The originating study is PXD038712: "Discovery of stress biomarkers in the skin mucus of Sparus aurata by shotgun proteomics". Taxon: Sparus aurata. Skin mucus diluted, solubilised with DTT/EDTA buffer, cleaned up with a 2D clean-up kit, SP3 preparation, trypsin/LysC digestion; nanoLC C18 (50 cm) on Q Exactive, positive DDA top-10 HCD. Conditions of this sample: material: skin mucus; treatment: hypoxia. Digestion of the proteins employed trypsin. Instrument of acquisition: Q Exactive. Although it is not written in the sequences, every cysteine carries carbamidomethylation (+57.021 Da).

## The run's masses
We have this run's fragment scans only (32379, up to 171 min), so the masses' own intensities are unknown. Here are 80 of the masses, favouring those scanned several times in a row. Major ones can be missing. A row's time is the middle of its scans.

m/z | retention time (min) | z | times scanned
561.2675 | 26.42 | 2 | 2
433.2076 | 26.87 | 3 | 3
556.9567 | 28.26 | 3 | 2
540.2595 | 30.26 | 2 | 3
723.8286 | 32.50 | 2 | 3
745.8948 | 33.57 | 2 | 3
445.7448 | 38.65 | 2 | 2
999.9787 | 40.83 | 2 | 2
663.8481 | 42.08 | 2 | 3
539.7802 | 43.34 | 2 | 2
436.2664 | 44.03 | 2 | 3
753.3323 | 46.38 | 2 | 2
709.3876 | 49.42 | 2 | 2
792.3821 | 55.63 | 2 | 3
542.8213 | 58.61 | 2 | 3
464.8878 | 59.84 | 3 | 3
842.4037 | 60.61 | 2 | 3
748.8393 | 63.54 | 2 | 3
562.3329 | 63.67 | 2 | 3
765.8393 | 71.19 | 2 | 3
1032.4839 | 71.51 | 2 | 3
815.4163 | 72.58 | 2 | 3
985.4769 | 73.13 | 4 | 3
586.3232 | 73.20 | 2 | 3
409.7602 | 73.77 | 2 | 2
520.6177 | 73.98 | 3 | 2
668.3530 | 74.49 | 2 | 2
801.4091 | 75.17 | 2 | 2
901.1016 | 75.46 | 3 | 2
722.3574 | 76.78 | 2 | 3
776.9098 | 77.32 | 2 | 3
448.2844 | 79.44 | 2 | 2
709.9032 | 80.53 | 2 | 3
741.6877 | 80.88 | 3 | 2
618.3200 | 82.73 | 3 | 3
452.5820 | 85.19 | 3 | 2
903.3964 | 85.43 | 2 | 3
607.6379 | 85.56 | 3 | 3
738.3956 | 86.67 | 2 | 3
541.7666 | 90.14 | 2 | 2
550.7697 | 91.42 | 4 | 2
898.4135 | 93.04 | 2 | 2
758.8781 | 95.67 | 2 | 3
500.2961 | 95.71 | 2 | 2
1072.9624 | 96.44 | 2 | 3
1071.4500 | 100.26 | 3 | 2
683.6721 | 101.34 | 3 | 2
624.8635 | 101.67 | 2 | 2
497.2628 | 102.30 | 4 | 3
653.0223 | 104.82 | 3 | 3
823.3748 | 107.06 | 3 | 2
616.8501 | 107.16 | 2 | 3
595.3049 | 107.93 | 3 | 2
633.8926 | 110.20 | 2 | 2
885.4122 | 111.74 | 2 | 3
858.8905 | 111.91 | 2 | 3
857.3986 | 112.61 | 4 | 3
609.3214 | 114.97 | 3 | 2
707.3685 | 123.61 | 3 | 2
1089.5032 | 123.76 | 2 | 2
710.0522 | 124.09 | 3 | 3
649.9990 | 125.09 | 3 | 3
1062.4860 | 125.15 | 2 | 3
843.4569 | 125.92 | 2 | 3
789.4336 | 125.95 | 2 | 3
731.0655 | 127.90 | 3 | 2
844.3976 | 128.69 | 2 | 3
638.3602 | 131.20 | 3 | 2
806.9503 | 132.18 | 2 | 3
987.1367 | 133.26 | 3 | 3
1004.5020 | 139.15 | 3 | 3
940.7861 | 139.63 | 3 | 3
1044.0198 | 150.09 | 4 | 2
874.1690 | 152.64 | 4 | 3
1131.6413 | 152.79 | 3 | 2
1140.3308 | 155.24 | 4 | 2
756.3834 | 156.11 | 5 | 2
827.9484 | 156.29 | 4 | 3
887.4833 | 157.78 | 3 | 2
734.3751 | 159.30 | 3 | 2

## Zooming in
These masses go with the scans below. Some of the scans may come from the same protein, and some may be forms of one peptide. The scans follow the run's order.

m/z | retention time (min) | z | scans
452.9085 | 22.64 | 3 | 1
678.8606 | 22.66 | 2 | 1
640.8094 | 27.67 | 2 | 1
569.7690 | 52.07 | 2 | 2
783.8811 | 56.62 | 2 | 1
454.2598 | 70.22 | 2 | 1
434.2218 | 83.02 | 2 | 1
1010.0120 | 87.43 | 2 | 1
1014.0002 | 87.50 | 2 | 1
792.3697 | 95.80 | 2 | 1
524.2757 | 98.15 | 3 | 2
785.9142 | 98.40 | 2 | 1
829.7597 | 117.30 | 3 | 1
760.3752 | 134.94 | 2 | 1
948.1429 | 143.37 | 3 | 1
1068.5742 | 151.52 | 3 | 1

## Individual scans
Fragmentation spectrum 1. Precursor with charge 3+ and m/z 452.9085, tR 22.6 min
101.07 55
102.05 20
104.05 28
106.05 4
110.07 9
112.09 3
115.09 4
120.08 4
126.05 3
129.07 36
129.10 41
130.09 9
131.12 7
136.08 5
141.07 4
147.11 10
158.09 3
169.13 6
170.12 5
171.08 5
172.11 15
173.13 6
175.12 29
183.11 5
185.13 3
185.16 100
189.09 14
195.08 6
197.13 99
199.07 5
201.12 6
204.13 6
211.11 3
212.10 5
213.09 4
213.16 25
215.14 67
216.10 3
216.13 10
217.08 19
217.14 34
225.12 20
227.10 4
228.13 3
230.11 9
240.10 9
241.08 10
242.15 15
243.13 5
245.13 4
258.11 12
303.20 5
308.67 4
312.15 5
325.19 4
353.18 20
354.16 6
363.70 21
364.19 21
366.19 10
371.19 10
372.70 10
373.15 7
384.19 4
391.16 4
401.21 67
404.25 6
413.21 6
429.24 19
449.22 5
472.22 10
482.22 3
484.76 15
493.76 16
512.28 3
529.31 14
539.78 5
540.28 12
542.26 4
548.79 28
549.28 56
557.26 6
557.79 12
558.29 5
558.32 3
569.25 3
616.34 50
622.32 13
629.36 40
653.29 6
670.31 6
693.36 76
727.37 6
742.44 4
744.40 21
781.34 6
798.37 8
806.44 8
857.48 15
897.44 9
Peptide call: EIQELQSKPER
P(correct): 99%
Fragment ions: 101.07 is Imm-Q, 102.05 is a1, 112.09 is Imm-R-NH3, 158.09 is y1-NH3, 175.12 is y1, 215.14 is a2, 225.12 is b2-H2O, 243.13 is b2, 308.67 is y5++, 353.18 is b3-H2O, 354.16 is b3-NH3, 363.70 is y6-H2O++, 364.19 is y6-NH3++, 371.19 is b3, 372.70 is y6++, 384.19 is y3-NH3, 401.21 is y3, 429.24 is y7++, 482.22 is b4-H2O, 484.76 is y8-H2O++, 493.76 is y8++, 512.28 is y4-NH3, 529.31 is y4, 548.79 is y9-H2O++, 549.28 is y9-NH3++, 557.79 is y9++, 616.34 is y5, 727.37 is y6-NH3, 744.40 is y6, 857.48 is y7

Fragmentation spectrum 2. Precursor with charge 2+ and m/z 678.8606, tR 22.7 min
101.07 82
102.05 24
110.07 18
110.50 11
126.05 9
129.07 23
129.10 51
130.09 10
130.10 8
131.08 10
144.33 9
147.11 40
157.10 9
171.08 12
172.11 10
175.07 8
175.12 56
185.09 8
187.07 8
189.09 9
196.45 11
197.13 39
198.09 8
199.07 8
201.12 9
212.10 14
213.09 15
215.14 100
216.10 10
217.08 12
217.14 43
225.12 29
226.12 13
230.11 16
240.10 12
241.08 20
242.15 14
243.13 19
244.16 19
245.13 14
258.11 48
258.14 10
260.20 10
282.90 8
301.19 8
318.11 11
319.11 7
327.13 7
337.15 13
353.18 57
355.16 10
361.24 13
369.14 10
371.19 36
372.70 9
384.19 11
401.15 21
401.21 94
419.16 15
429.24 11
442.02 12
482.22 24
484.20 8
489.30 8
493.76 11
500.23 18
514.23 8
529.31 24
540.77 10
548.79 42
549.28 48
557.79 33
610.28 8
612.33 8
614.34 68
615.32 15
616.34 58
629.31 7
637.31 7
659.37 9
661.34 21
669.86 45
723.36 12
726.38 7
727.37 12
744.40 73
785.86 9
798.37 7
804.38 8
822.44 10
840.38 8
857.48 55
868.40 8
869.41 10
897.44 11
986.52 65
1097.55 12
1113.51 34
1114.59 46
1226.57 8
Same neutral mass as scan 1, in a different charge state and at about the same time. The peaks in common include scan 1's y4, y5, y6, y6++, y7, y7++, y8++ and y9++.
Peptide call: EIQELQSKPER
P(correct): 99%
Fragment ions: 101.07 is Imm-Q, 102.05 is a1, 175.12 is y1, 198.09 is int(QS-H2O), 215.14 is a2, 216.10 is int(QS), 225.12 is b2-H2O, 230.11 is int(QE-CO), 240.10 is int(QE-H2O), 242.15 is int(IQ), 243.13 is b2, 258.11 is int(QE), 353.18 is b3-H2O, 371.19 is b3, 372.70 is y6++, 384.19 is y3-NH3, 401.21 is y3, 429.24 is y7++, 482.22 is b4-H2O, 493.76 is y8++, 500.23 is b4, 529.31 is y4, 548.79 is y9-H2O++, 549.28 is y9-NH3++, 557.79 is y9++, 616.34 is y5, 669.86 is parent-H2O++, 723.36 is b6-H2O, 726.38 is y6-H2O, 727.37 is y6-NH3, 744.40 is y6, 857.48 is y7, 986.52 is y8, 1097.55 is y9-NH3, 1114.59 is y9

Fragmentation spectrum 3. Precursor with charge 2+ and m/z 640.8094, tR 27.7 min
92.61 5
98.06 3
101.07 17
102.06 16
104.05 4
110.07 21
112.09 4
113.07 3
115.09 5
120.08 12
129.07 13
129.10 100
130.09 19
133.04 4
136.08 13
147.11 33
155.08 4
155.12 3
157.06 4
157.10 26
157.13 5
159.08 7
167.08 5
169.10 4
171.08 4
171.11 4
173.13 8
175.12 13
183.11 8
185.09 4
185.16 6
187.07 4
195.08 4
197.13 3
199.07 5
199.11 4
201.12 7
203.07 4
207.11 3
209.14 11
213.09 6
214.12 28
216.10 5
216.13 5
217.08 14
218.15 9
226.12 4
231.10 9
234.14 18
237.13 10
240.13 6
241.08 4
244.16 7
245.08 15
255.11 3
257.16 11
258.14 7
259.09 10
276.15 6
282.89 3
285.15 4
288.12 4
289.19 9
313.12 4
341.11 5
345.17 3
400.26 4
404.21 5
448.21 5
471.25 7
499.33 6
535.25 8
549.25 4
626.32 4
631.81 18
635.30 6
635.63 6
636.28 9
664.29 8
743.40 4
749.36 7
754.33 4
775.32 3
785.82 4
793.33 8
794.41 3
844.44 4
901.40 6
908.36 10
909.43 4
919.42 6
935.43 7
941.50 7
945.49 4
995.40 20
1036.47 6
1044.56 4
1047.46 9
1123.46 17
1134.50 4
Peptide call: EEIDREFQSK
P(correct): 99%
Fragment ions: 101.07 is Imm-Q, 102.06 is a1, 112.09 is Imm-R-NH3, 120.08 is Imm-F, 129.10 is y1-H2O, 130.09 is y1-NH3, 147.11 is y1, 216.13 is y2-H2O, 231.10 is a2, 234.14 is y2, 241.08 is b2-H2O, 259.09 is b2, 345.17 is y3-NH3, 631.81 is parent-H2O++, 754.33 is b6-H2O, 794.41 is y6, 901.40 is b7-H2O, 909.43 is y7, 919.42 is b7, 1047.46 is b8, 1134.50 is b9
Likely also present: DETGELSSADEK, charge 2, m/z 640.78; its peaks: 245.08 is b2, 276.15 is y2, 549.25 is y5, 636.28 is y6, 749.36 is y7, 935.43 is y9

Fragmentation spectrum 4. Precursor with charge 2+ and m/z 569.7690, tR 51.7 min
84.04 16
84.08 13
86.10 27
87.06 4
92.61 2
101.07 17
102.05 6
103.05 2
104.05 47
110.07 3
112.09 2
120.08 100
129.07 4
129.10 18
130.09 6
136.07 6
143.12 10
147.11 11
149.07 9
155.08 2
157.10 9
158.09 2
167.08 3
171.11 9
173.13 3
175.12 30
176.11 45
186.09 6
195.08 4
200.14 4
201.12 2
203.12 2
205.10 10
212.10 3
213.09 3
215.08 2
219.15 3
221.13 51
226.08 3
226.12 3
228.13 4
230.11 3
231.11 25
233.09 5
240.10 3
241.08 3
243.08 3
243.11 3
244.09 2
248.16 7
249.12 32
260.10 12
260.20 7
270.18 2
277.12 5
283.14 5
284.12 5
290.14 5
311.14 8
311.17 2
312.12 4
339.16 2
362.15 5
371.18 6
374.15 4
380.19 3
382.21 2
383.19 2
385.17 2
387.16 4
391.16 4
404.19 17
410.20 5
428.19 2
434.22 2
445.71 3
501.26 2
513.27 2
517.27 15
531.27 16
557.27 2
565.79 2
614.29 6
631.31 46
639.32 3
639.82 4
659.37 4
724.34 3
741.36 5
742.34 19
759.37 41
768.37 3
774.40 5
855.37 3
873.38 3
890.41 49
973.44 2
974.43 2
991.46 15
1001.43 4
Peptide call: FTMQNLNDR
P(correct): 99%
Fragment ions: 84.04 is Imm-Q-NH3, 86.10 is Imm-L/I, 87.06 is Imm-N, 101.07 is Imm-Q, 104.05 is Imm-M, 112.09 is Imm-R-NH3, 120.08 is Imm-F, 158.09 is y1-NH3, 175.12 is y1, 200.14 is int(NL-CO), 205.10 is int(TM-CO), 215.08 is int(TM-H2O), 221.13 is a2, 228.13 is int(NL), 231.11 is b2-H2O, 233.09 is int(TM), 243.11 is int(QN), 249.12 is b2, 260.10 is int(MQ), 290.14 is y2, 362.15 is b3-H2O, 371.18 is y6-H2O++, 374.15 is int(MQN), 380.19 is y6++, 387.16 is y3-NH3, 404.19 is y3, 445.71 is y7++, 517.27 is y4, 614.29 is y5-NH3, 631.31 is y5, 741.36 is y6-H2O, 742.34 is y6-NH3, 759.37 is y6, 873.38 is y7-NH3, 890.41 is y7, 973.44 is y8-H2O, 974.43 is y8-NH3, 991.46 is y8

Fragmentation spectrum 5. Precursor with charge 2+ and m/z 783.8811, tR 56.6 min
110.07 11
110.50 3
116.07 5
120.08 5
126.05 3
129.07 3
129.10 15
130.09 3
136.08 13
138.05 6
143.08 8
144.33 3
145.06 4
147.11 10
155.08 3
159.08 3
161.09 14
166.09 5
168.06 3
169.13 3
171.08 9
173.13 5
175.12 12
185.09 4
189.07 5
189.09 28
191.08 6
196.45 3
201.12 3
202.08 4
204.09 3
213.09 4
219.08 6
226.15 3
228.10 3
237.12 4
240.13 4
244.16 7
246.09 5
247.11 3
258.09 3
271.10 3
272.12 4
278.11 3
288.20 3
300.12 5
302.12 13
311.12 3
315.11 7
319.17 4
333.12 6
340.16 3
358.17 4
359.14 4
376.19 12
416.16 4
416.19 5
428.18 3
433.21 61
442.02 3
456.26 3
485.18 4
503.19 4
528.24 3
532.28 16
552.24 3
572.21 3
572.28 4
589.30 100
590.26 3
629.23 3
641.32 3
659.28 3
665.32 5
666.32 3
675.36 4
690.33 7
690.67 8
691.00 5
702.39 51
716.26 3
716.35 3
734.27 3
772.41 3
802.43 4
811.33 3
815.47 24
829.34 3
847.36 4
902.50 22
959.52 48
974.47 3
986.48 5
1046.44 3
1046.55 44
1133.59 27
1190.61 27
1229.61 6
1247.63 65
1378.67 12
Peptide call: TSMGGSSGSLIGVGGGSR
P(correct): 99%
Fragment ions: 145.06 is int(GS), 161.09 is a2, 171.08 is b2-H2O, 173.13 is int(SL-CO), 175.12 is y1, 189.07 is int(MG), 189.09 is b2, 191.08 is int(SM-CO), 201.12 is int(SL), 202.08 is int(GGS), 219.08 is int(SM), 246.09 is int(MGG), 302.12 is b3-H2O, 319.17 is y3, 333.12 is int(SMGG), 359.14 is b4-H2O, 376.19 is y4, 416.16 is b5-H2O, 416.19 is y5-NH3, 433.21 is y5, 503.19 is b6-H2O, 532.28 is y6, 572.28 is y7-NH3, 589.30 is y7, 702.39 is y8, 734.27 is b9-H2O, 815.47 is y9, 847.36 is b10-H2O, 902.50 is y10, 959.52 is y11, 1046.55 is y12, 1133.59 is y13, 1190.61 is y14, 1229.61 is y15-H2O, 1247.63 is y15, 1378.67 is y16

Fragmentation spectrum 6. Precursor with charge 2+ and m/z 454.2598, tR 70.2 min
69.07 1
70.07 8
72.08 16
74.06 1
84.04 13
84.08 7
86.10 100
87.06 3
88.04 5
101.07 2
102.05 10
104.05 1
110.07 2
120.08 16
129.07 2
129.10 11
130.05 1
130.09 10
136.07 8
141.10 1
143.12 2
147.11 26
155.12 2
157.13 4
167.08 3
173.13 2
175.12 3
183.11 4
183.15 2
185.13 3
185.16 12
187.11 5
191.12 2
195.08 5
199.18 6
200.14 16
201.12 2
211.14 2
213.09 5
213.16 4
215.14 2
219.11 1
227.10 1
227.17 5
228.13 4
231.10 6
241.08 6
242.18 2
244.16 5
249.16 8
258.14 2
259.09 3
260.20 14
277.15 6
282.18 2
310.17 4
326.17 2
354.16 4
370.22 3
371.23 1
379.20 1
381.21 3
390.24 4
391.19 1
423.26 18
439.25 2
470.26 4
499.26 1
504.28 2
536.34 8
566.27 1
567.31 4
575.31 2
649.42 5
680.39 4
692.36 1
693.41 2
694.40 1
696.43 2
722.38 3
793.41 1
Peptide call: EELIYLK
P(correct): 99%
Fragment ions: 84.04 is Imm-E-H2O, 84.08 is Imm-K-NH3, 86.10 is Imm-L/I, 102.05 is a1, 129.10 is y1-H2O, 130.09 is y1-NH3, 136.07 is Imm-Y, 147.11 is y1, 199.18 is int(LI-CO), 227.17 is int(LI), 231.10 is a2, 241.08 is b2-H2O, 242.18 is y2-H2O, 249.16 is int(IY-CO), 259.09 is b2, 260.20 is y2, 277.15 is int(IY), 354.16 is b3-H2O, 390.24 is int(LIY), 423.26 is y3, 536.34 is y4, 649.42 is y5

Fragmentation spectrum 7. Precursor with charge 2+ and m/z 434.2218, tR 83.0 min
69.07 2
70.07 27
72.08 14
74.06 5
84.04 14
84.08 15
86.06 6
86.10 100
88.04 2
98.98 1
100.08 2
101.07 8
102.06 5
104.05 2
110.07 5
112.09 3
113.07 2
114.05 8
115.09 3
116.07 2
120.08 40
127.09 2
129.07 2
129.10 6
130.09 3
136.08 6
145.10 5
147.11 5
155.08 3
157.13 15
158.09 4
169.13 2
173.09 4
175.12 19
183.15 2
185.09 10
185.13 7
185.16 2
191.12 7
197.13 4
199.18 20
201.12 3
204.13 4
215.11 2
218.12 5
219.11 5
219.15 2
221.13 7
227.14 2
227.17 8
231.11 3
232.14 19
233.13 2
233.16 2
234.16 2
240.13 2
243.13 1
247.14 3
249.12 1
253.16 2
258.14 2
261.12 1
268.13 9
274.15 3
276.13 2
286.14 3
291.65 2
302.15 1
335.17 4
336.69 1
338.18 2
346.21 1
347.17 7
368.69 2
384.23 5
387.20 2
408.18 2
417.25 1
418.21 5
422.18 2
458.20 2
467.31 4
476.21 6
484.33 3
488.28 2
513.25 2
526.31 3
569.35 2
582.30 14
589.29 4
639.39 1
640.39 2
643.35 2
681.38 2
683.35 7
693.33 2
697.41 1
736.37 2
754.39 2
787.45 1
Peptide call: [+42.0106]-AATFPYR
P(correct): 99%
Fragment ions: 70.07 is Imm-P, 74.06 is Imm-T, 86.06 is a1, 112.09 is Imm-R-NH3, 114.05 is b1, 120.08 is Imm-F, 136.08 is Imm-Y, 158.09 is y1-NH3, 175.12 is y1, 185.09 is b2, 258.14 is a3, 268.13 is b3-H2O, 286.14 is b3, 291.65 is y4++, 338.18 is y2, 368.69 is y6-H2O++, 418.21 is y3-NH3, 582.30 is y4, 683.35 is y5, 736.37 is y6-H2O, 754.39 is y6

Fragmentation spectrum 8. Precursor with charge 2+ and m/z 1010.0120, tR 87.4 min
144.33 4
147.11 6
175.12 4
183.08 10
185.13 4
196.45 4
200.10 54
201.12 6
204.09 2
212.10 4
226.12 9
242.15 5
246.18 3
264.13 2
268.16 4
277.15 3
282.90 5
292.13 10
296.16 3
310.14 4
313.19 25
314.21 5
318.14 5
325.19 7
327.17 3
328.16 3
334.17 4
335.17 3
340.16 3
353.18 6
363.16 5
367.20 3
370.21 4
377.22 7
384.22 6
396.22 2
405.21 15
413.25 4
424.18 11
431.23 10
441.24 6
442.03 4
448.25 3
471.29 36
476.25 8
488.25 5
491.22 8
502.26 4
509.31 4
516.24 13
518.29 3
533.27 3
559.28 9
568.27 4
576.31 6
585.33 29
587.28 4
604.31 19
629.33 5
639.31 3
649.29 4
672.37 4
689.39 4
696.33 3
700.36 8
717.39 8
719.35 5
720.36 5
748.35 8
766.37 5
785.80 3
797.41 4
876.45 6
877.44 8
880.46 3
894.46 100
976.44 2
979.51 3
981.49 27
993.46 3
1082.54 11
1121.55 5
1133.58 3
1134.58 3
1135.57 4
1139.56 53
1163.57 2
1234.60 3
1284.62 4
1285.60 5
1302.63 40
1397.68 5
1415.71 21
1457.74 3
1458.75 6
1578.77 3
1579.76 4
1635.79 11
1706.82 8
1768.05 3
Peptide call: AQIAGYLYGTSPPDNPQVK
P(correct): 99%
Fragment ions: 147.11 is y1, 183.08 is b2-NH3, 185.13 is int(IA), 200.10 is b2, 212.10 is int(NP), 226.12 is int(PQ), 242.15 is int(QI), 246.18 is y2, 277.15 is int(YL), 292.13 is int(AGY), 296.16 is b3-NH3, 310.14 is int(PPD), 313.19 is b3, 325.19 is int(PQV), 334.17 is int(GYL), 340.16 is int(NPQ), 367.20 is b4-NH3, 370.21 is int(QIAG), 384.22 is b4, 405.21 is int(IAGY), 413.25 is a5, 424.18 is int(PPDN), 441.24 is b5, 471.29 is y4, 576.31 is a6, 585.33 is y5, 587.28 is b6-NH3, 604.31 is b6, 649.29 is int(PPDNPQ), 689.39 is a7, 700.36 is y6, 717.39 is b7, 797.41 is y7, 876.45 is y8-H2O, 877.44 is y8-NH3, 880.46 is b8, 894.46 is y8, 981.49 is y9, 1082.54 is y10, 1121.55 is y11-H2O, 1139.56 is y11, 1284.62 is y12-H2O, 1285.60 is y12-NH3, 1302.63 is y12, 1415.71 is y13, 1578.77 is y14, 1579.76 is y14 13C, 1635.79 is y15, 1706.82 is y16

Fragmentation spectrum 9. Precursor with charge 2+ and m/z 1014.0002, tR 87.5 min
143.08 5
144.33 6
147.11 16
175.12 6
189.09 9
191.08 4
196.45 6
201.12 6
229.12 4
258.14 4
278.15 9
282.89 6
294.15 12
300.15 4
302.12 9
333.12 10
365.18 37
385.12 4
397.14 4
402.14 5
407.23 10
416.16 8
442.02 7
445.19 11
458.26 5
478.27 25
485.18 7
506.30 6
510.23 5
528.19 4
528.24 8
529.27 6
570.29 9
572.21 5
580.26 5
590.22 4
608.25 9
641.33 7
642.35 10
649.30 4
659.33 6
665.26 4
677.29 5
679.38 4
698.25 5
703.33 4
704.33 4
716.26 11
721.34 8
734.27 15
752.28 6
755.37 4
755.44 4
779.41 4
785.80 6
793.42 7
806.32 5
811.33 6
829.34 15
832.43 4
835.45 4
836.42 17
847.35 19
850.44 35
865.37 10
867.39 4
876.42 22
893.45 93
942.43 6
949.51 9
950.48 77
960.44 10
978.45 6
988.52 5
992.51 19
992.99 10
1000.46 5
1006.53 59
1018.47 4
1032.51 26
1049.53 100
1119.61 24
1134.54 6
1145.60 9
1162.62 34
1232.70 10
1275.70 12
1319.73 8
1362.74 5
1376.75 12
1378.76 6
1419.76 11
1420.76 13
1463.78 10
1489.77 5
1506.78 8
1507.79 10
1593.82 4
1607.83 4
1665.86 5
Relative to scan 5, this peptide measures about 460.24 Da heavier. The peaks in common include that scan's b2. Shifted by that mass: scan 5's y3 to 779.41 (y7 here), y4 to 836.42 (y8 here), y5 to 893.45 (y9 here), y6 to 992.51 (y10 here), y7 to 1049.53 (y11 here).
Peptide call: TSMGGSSGSLIGVGGGSR[+0.9840]ISMK
P(correct): 90%
Fragment ions: 147.11 is y1, 189.09 is b2, 201.12 is int(SL), 258.14 is int(GSL), 278.15 is y2, 302.12 is b3-H2O, 333.12 is int(SMGG), 365.18 is y3, 416.16 is b5-H2O, 478.27 is y4, 590.22 is b7-H2O, 665.26 is b8, 734.27 is b9-H2O, 752.28 is b9, 779.41 is y7, 836.42 is y8, 847.35 is b10-H2O, 865.37 is b10, 876.42 is y9-NH3, 893.45 is y9, 960.44 is b11-H2O, 978.45 is b11, 992.51 is y10, 1032.51 is y11-NH3, 1049.53 is y11, 1134.54 is b13, 1145.60 is y12-NH3, 1162.62 is y12, 1275.70 is y13, 1362.74 is y14, 1419.76 is y15, 1420.76 is y15 13C, 1489.77 is y16-NH3, 1506.78 is y16, 1507.79 is y16 13C, 1593.82 is y17

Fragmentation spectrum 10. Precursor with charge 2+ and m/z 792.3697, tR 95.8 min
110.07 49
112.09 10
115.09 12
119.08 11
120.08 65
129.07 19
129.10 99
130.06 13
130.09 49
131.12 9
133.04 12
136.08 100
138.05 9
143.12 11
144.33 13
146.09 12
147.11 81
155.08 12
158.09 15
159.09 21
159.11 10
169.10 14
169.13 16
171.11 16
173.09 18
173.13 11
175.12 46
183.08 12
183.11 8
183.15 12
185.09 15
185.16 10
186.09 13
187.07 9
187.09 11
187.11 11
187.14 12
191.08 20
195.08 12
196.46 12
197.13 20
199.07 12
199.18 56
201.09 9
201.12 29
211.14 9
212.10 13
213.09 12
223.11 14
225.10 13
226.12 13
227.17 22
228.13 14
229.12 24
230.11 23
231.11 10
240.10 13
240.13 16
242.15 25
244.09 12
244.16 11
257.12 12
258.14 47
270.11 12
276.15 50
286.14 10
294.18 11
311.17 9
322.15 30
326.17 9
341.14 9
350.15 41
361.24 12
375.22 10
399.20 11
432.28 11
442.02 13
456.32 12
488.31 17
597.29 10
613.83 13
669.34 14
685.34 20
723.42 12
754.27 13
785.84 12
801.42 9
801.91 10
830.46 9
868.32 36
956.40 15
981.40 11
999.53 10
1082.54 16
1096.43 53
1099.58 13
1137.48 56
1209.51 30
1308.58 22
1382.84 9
Peptide call: [-17.0265]-QFDQDHNLDLVEK
P(correct): 99%
Fragment ions: 110.07 is Imm-H, 120.08 is Imm-F, 129.10 is y1-H2O, 130.09 is y1-NH3, 147.11 is y1, 231.11 is a2, 258.14 is y2-H2O, 276.15 is y2, 375.22 is y3, 488.31 is y4, 597.29 is y10-NH3++, 754.27 is b6, 830.46 is y7, 868.32 is b7, 981.40 is b8, 1082.54 is y9, 1096.43 is b9, 1209.51 is b10, 1308.58 is b11

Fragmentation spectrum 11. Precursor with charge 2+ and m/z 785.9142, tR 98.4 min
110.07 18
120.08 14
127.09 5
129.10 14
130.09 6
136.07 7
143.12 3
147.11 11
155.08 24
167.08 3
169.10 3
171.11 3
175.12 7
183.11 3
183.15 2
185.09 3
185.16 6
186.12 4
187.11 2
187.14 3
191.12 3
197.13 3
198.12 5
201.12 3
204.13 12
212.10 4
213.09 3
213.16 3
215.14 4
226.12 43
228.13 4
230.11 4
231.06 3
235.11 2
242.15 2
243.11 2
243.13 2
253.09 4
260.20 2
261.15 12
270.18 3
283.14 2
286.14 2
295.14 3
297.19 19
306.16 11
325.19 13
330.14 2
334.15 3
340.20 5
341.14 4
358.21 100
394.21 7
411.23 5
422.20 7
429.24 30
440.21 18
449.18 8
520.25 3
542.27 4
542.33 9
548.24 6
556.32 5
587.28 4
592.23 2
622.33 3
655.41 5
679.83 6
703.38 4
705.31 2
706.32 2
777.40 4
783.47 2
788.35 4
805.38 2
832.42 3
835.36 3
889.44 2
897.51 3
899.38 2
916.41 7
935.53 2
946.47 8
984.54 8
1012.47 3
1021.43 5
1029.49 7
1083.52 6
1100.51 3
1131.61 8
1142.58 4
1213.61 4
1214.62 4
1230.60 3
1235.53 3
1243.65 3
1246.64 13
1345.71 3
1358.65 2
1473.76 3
Peptide call: PGAVDFSNQLLAPGGK
P(correct): 90%
Fragment ions: 120.08 is Imm-F, 127.09 is a2, 129.10 is y1-H2O, 130.09 is y1-NH3, 143.12 is int(AV-CO), 147.11 is y1, 155.08 is b2, 169.10 is int(AP), 171.11 is int(AV), 186.12 is y2-H2O, 187.11 is y2-NH3, 198.12 is a3, 204.13 is y2, 212.10 is int(PGG), 226.12 is b3, 228.13 is int(GAV), 235.11 is int(FS), 242.15 is int(QL), 243.11 is int(NQ), 261.15 is y3, 283.14 is int(APGG), 286.14 is int(AVD), 297.19 is a4, 325.19 is b4, 330.14 is int(SNQ), 340.20 is y4-H2O, 358.21 is y4, 422.20 is b5-H2O, 429.24 is y5, 440.21 is b5, 542.33 is y6, 587.28 is b6, 655.41 is y7, 777.40 is parent-NH3++, 783.47 is y8, 788.35 is b8, 897.51 is y9, 899.38 is b9-NH3, 916.41 is b9, 984.54 is y10, 1012.47 is b10-NH3, 1029.49 is b10, 1131.61 is y11, 1142.58 is b11, 1213.61 is b12, 1214.62 is b12 13C, 1246.64 is y12, 1345.71 is y13, 1473.76 is y15

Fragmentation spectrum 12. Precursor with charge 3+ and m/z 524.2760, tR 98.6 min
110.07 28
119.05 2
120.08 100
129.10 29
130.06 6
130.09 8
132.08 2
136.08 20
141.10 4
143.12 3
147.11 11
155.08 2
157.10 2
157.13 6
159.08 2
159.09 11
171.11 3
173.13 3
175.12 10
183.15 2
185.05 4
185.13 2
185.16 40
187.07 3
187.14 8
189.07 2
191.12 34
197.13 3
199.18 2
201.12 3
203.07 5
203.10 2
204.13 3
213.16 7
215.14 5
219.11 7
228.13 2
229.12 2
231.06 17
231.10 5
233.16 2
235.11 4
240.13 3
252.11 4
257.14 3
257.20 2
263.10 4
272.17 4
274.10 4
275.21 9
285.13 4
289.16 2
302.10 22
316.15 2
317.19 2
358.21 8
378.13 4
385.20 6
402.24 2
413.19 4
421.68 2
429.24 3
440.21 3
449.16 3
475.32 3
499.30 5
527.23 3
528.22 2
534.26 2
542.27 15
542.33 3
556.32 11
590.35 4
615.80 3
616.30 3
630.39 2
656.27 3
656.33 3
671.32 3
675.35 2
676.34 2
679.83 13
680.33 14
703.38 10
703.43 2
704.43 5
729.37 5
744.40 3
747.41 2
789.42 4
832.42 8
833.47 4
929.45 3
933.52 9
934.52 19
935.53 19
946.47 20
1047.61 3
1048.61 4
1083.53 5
Peptide call: LVGAFHNEFGPLNR
P(correct): 99%
Fragment ions: 110.07 is Imm-H, 120.08 is Imm-F, 175.12 is y1, 185.16 is a2, 213.16 is b2, 228.13 is int(VGA), 289.16 is y2, 402.24 is y3, 413.19 is int(GAFH), 499.30 is y4, 542.27 is y9++, 556.32 is y5, 615.80 is y10++, 616.30 is y10++ 13C, 671.32 is y12-NH3++, 679.83 is y12++, 680.33 is y12++ 13C, 703.38 is y6, 729.37 is y13++, 832.42 is y7, 929.45 is y8-NH3, 946.47 is y8, 1083.53 is y9

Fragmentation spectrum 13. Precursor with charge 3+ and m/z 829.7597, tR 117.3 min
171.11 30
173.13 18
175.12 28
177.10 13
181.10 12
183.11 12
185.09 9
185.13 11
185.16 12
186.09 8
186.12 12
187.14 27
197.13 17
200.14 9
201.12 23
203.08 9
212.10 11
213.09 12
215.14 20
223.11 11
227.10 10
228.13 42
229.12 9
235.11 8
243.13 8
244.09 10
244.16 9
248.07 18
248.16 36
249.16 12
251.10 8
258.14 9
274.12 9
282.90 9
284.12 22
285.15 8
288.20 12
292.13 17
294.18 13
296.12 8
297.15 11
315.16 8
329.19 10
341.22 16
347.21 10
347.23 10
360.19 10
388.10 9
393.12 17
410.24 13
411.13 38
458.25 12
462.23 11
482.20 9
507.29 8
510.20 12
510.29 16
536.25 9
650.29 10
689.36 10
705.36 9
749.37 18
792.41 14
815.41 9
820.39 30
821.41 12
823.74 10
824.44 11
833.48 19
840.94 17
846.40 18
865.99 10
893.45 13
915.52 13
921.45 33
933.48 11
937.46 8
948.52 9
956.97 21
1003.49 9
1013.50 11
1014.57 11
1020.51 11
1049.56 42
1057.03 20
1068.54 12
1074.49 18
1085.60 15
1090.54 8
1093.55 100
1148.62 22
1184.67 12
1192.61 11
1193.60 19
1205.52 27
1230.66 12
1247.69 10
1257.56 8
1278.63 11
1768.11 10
Peptide call: GLGFSIAGGVGNQHVPGDNSIYVTK
P(correct): 99%
Fragment ions: 171.11 is b2, 186.09 is int(AGG), 200.14 is a3, 228.13 is b3, 248.16 is y2, 274.12 is int(GFS-H2O), 285.15 is int(AGGV), 292.13 is int(GFS), 297.15 is int(NSI-H2O), 315.16 is int(NSI), 347.23 is y3, 462.23 is b5, 510.29 is y4, 824.44 is y7, 921.45 is y18++, 956.97 is y19++, 1013.50 is b12-NH3, 1057.03 is y21++, 1093.55 is y10, 1192.61 is y11

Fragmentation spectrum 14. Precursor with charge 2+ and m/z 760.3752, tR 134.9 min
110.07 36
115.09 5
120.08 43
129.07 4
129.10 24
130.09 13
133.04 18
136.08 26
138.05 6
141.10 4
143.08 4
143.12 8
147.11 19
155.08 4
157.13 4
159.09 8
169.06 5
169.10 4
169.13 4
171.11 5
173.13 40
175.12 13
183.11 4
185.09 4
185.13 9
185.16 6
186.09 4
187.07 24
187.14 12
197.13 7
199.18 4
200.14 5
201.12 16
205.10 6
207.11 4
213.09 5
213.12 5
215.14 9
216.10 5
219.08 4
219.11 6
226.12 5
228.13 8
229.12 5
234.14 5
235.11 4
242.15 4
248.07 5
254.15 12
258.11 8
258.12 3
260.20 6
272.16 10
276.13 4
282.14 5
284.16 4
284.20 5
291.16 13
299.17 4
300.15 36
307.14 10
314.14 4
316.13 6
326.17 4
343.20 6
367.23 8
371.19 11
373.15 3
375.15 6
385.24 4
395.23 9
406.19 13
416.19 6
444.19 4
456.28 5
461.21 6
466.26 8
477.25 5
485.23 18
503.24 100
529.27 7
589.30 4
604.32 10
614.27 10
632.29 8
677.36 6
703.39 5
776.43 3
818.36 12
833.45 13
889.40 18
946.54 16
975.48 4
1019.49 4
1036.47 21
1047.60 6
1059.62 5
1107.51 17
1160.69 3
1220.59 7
Peptide call: EGIIAFAWEPN[+0.9840]GSK
P(correct): 99%
Fragment ions: 120.08 is Imm-F, 129.10 is y1-H2O, 130.09 is y1-NH3, 143.12 is int(GI-CO), 147.11 is y1, 157.13 is int(IA-CO), 159.09 is Imm-W, 169.06 is b2-H2O, 171.11 is int(GI), 185.09 is int(PN[+0.9840]-CO), 185.13 is int(IA), 187.07 is b2, 213.09 is int(PN[+0.9840]), 219.11 is int(AF), 234.14 is y2, 258.12 is int(AW), 272.16 is a3, 282.14 is b3-H2O, 284.20 is int(GII), 291.16 is y3, 300.15 is b3, 316.13 is int(WE), 395.23 is b4-H2O, 406.19 is y4, 466.26 is b5-H2O, 485.23 is y5-H2O, 503.24 is y5, 614.27 is y6-H2O, 632.29 is y6, 818.36 is y7, 889.40 is y8, 1036.47 is y9, 1107.51 is y10, 1220.59 is y11

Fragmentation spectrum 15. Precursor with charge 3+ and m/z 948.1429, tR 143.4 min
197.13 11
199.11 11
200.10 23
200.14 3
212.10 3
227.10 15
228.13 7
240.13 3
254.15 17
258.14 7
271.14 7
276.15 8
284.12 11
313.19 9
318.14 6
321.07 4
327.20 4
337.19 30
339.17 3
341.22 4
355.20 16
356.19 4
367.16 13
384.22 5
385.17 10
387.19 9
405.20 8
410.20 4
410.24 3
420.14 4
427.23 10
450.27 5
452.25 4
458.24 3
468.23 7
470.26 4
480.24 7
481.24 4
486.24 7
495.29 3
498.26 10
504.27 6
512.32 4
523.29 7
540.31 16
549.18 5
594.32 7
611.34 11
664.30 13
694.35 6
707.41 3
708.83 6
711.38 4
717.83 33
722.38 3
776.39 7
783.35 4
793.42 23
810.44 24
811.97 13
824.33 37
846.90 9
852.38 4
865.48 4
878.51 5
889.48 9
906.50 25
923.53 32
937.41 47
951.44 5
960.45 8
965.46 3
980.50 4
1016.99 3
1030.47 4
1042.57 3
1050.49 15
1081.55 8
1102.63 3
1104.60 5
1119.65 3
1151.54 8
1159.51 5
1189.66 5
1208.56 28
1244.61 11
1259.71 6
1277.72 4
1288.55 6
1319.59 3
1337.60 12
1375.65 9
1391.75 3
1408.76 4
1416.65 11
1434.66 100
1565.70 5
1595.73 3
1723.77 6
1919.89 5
Peptide call: none found
Seems to contain ions of: GFPGYMYTDLATIYER, charge 2, m/z 948.94; its peaks: 865.48 is y7, 980.50 is y8, 1081.55 is y9, 1244.61 is y10, 1375.65 is y11, 1595.73 is y13

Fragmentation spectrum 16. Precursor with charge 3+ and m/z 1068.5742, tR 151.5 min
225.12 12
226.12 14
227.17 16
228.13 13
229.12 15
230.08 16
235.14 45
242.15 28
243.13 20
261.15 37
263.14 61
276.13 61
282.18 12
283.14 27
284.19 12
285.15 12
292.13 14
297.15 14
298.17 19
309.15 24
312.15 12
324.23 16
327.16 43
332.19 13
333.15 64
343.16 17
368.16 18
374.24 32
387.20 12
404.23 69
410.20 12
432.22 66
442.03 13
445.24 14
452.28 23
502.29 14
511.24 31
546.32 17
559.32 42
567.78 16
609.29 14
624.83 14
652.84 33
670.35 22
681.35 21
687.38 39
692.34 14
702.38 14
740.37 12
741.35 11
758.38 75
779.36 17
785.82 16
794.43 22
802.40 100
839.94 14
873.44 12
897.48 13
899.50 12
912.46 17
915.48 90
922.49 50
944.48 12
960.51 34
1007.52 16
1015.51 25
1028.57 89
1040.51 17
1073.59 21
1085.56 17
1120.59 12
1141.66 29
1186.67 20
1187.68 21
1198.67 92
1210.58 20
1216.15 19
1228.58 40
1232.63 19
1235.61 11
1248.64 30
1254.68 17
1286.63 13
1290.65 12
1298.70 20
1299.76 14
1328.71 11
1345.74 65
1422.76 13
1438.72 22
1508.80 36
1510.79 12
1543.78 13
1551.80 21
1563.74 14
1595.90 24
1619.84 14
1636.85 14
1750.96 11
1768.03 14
Peptide call: YVVTFSPLLDTKEDPQAIIIWDILTGQK
P(correct): 90%
Fragment ions: 235.14 is a2, 263.14 is b2, 332.19 is y3, 445.24 is b4-H2O, 546.32 is y5, 960.51 is y8, 1073.59 is y9, 1186.67 is y10, 1187.68 is y10 13C, 1299.76 is y11, 1595.90 is y14

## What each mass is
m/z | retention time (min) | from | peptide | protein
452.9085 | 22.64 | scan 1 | EIQELQSKPER | AFDN
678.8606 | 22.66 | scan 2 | EIQELQSKPER | AFDN
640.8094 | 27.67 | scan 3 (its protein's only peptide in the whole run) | EEIDREFQSK | LSM14A (rests on one peptide)
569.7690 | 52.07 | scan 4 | FTMQNLNDR | Keratin, type I cytoskeletal 13-like (A0A671WD09) (or a close relative)
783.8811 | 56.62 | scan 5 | TSMGGSSGSLIGVGGGSR | Keratin, type I cytoskeletal 13-like (A0A671WD09) (or a close relative)
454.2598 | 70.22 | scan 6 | EELIYLK | Keratin, type I cytoskeletal 13-like (A0A671WD09) (or a close relative)
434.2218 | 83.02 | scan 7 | [+42.0106]-AATFPYR | PRPF8
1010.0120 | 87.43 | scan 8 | AQIAGYLYGTSPPDNPQVK | PRPF8
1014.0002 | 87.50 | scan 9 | TSMGGSSGSLIGVGGGSR[+0.9840]ISMK | Keratin, type I cytoskeletal 13-like (A0A671WD09) (or a close relative)
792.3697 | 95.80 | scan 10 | [-17.0265]-QFDQDHNLDLVEK | ARHGAP35
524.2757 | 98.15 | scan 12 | LVGAFHNEFGPLNR | NIPSNAP3B
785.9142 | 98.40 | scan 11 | PGAVDFSNQLLAPGGK | -
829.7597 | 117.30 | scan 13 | GLGFSIAGGVGNQHVPGDNSIYVTK | Disks large homolog 1 (A0A671YPS3)
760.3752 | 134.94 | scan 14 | EGIIAFAWEPN[+0.9840]GSK | EIF3B
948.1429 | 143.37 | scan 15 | unassigned | -
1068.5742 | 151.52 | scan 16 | YVVTFSPLLDTKEDPQAIIIWDILTGQK | EIF3B

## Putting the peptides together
- Scans 4, 5, 6 and 9: 4 peptides of Keratin, type I cytoskeletal 13-like (LOC115575999, A0A671WD09). These scans cover residues 14-35, 88-96 and 215-221 of its 444 residues.
- Scans 7 and 8: 2 peptides of Pre-mRNA-processing-splicing factor 8 (PRPF8, A0A671XKY5). These scans cover residues 2-8 and 2125-2143 of its 2338 residues.
- Scans 14 and 16: 2 peptides of Eukaryotic translation initiation factor 3 subunit B (EIF3B, A0A671UYD8). These scans cover residues 242-269 and 418-431 of its 668 residues.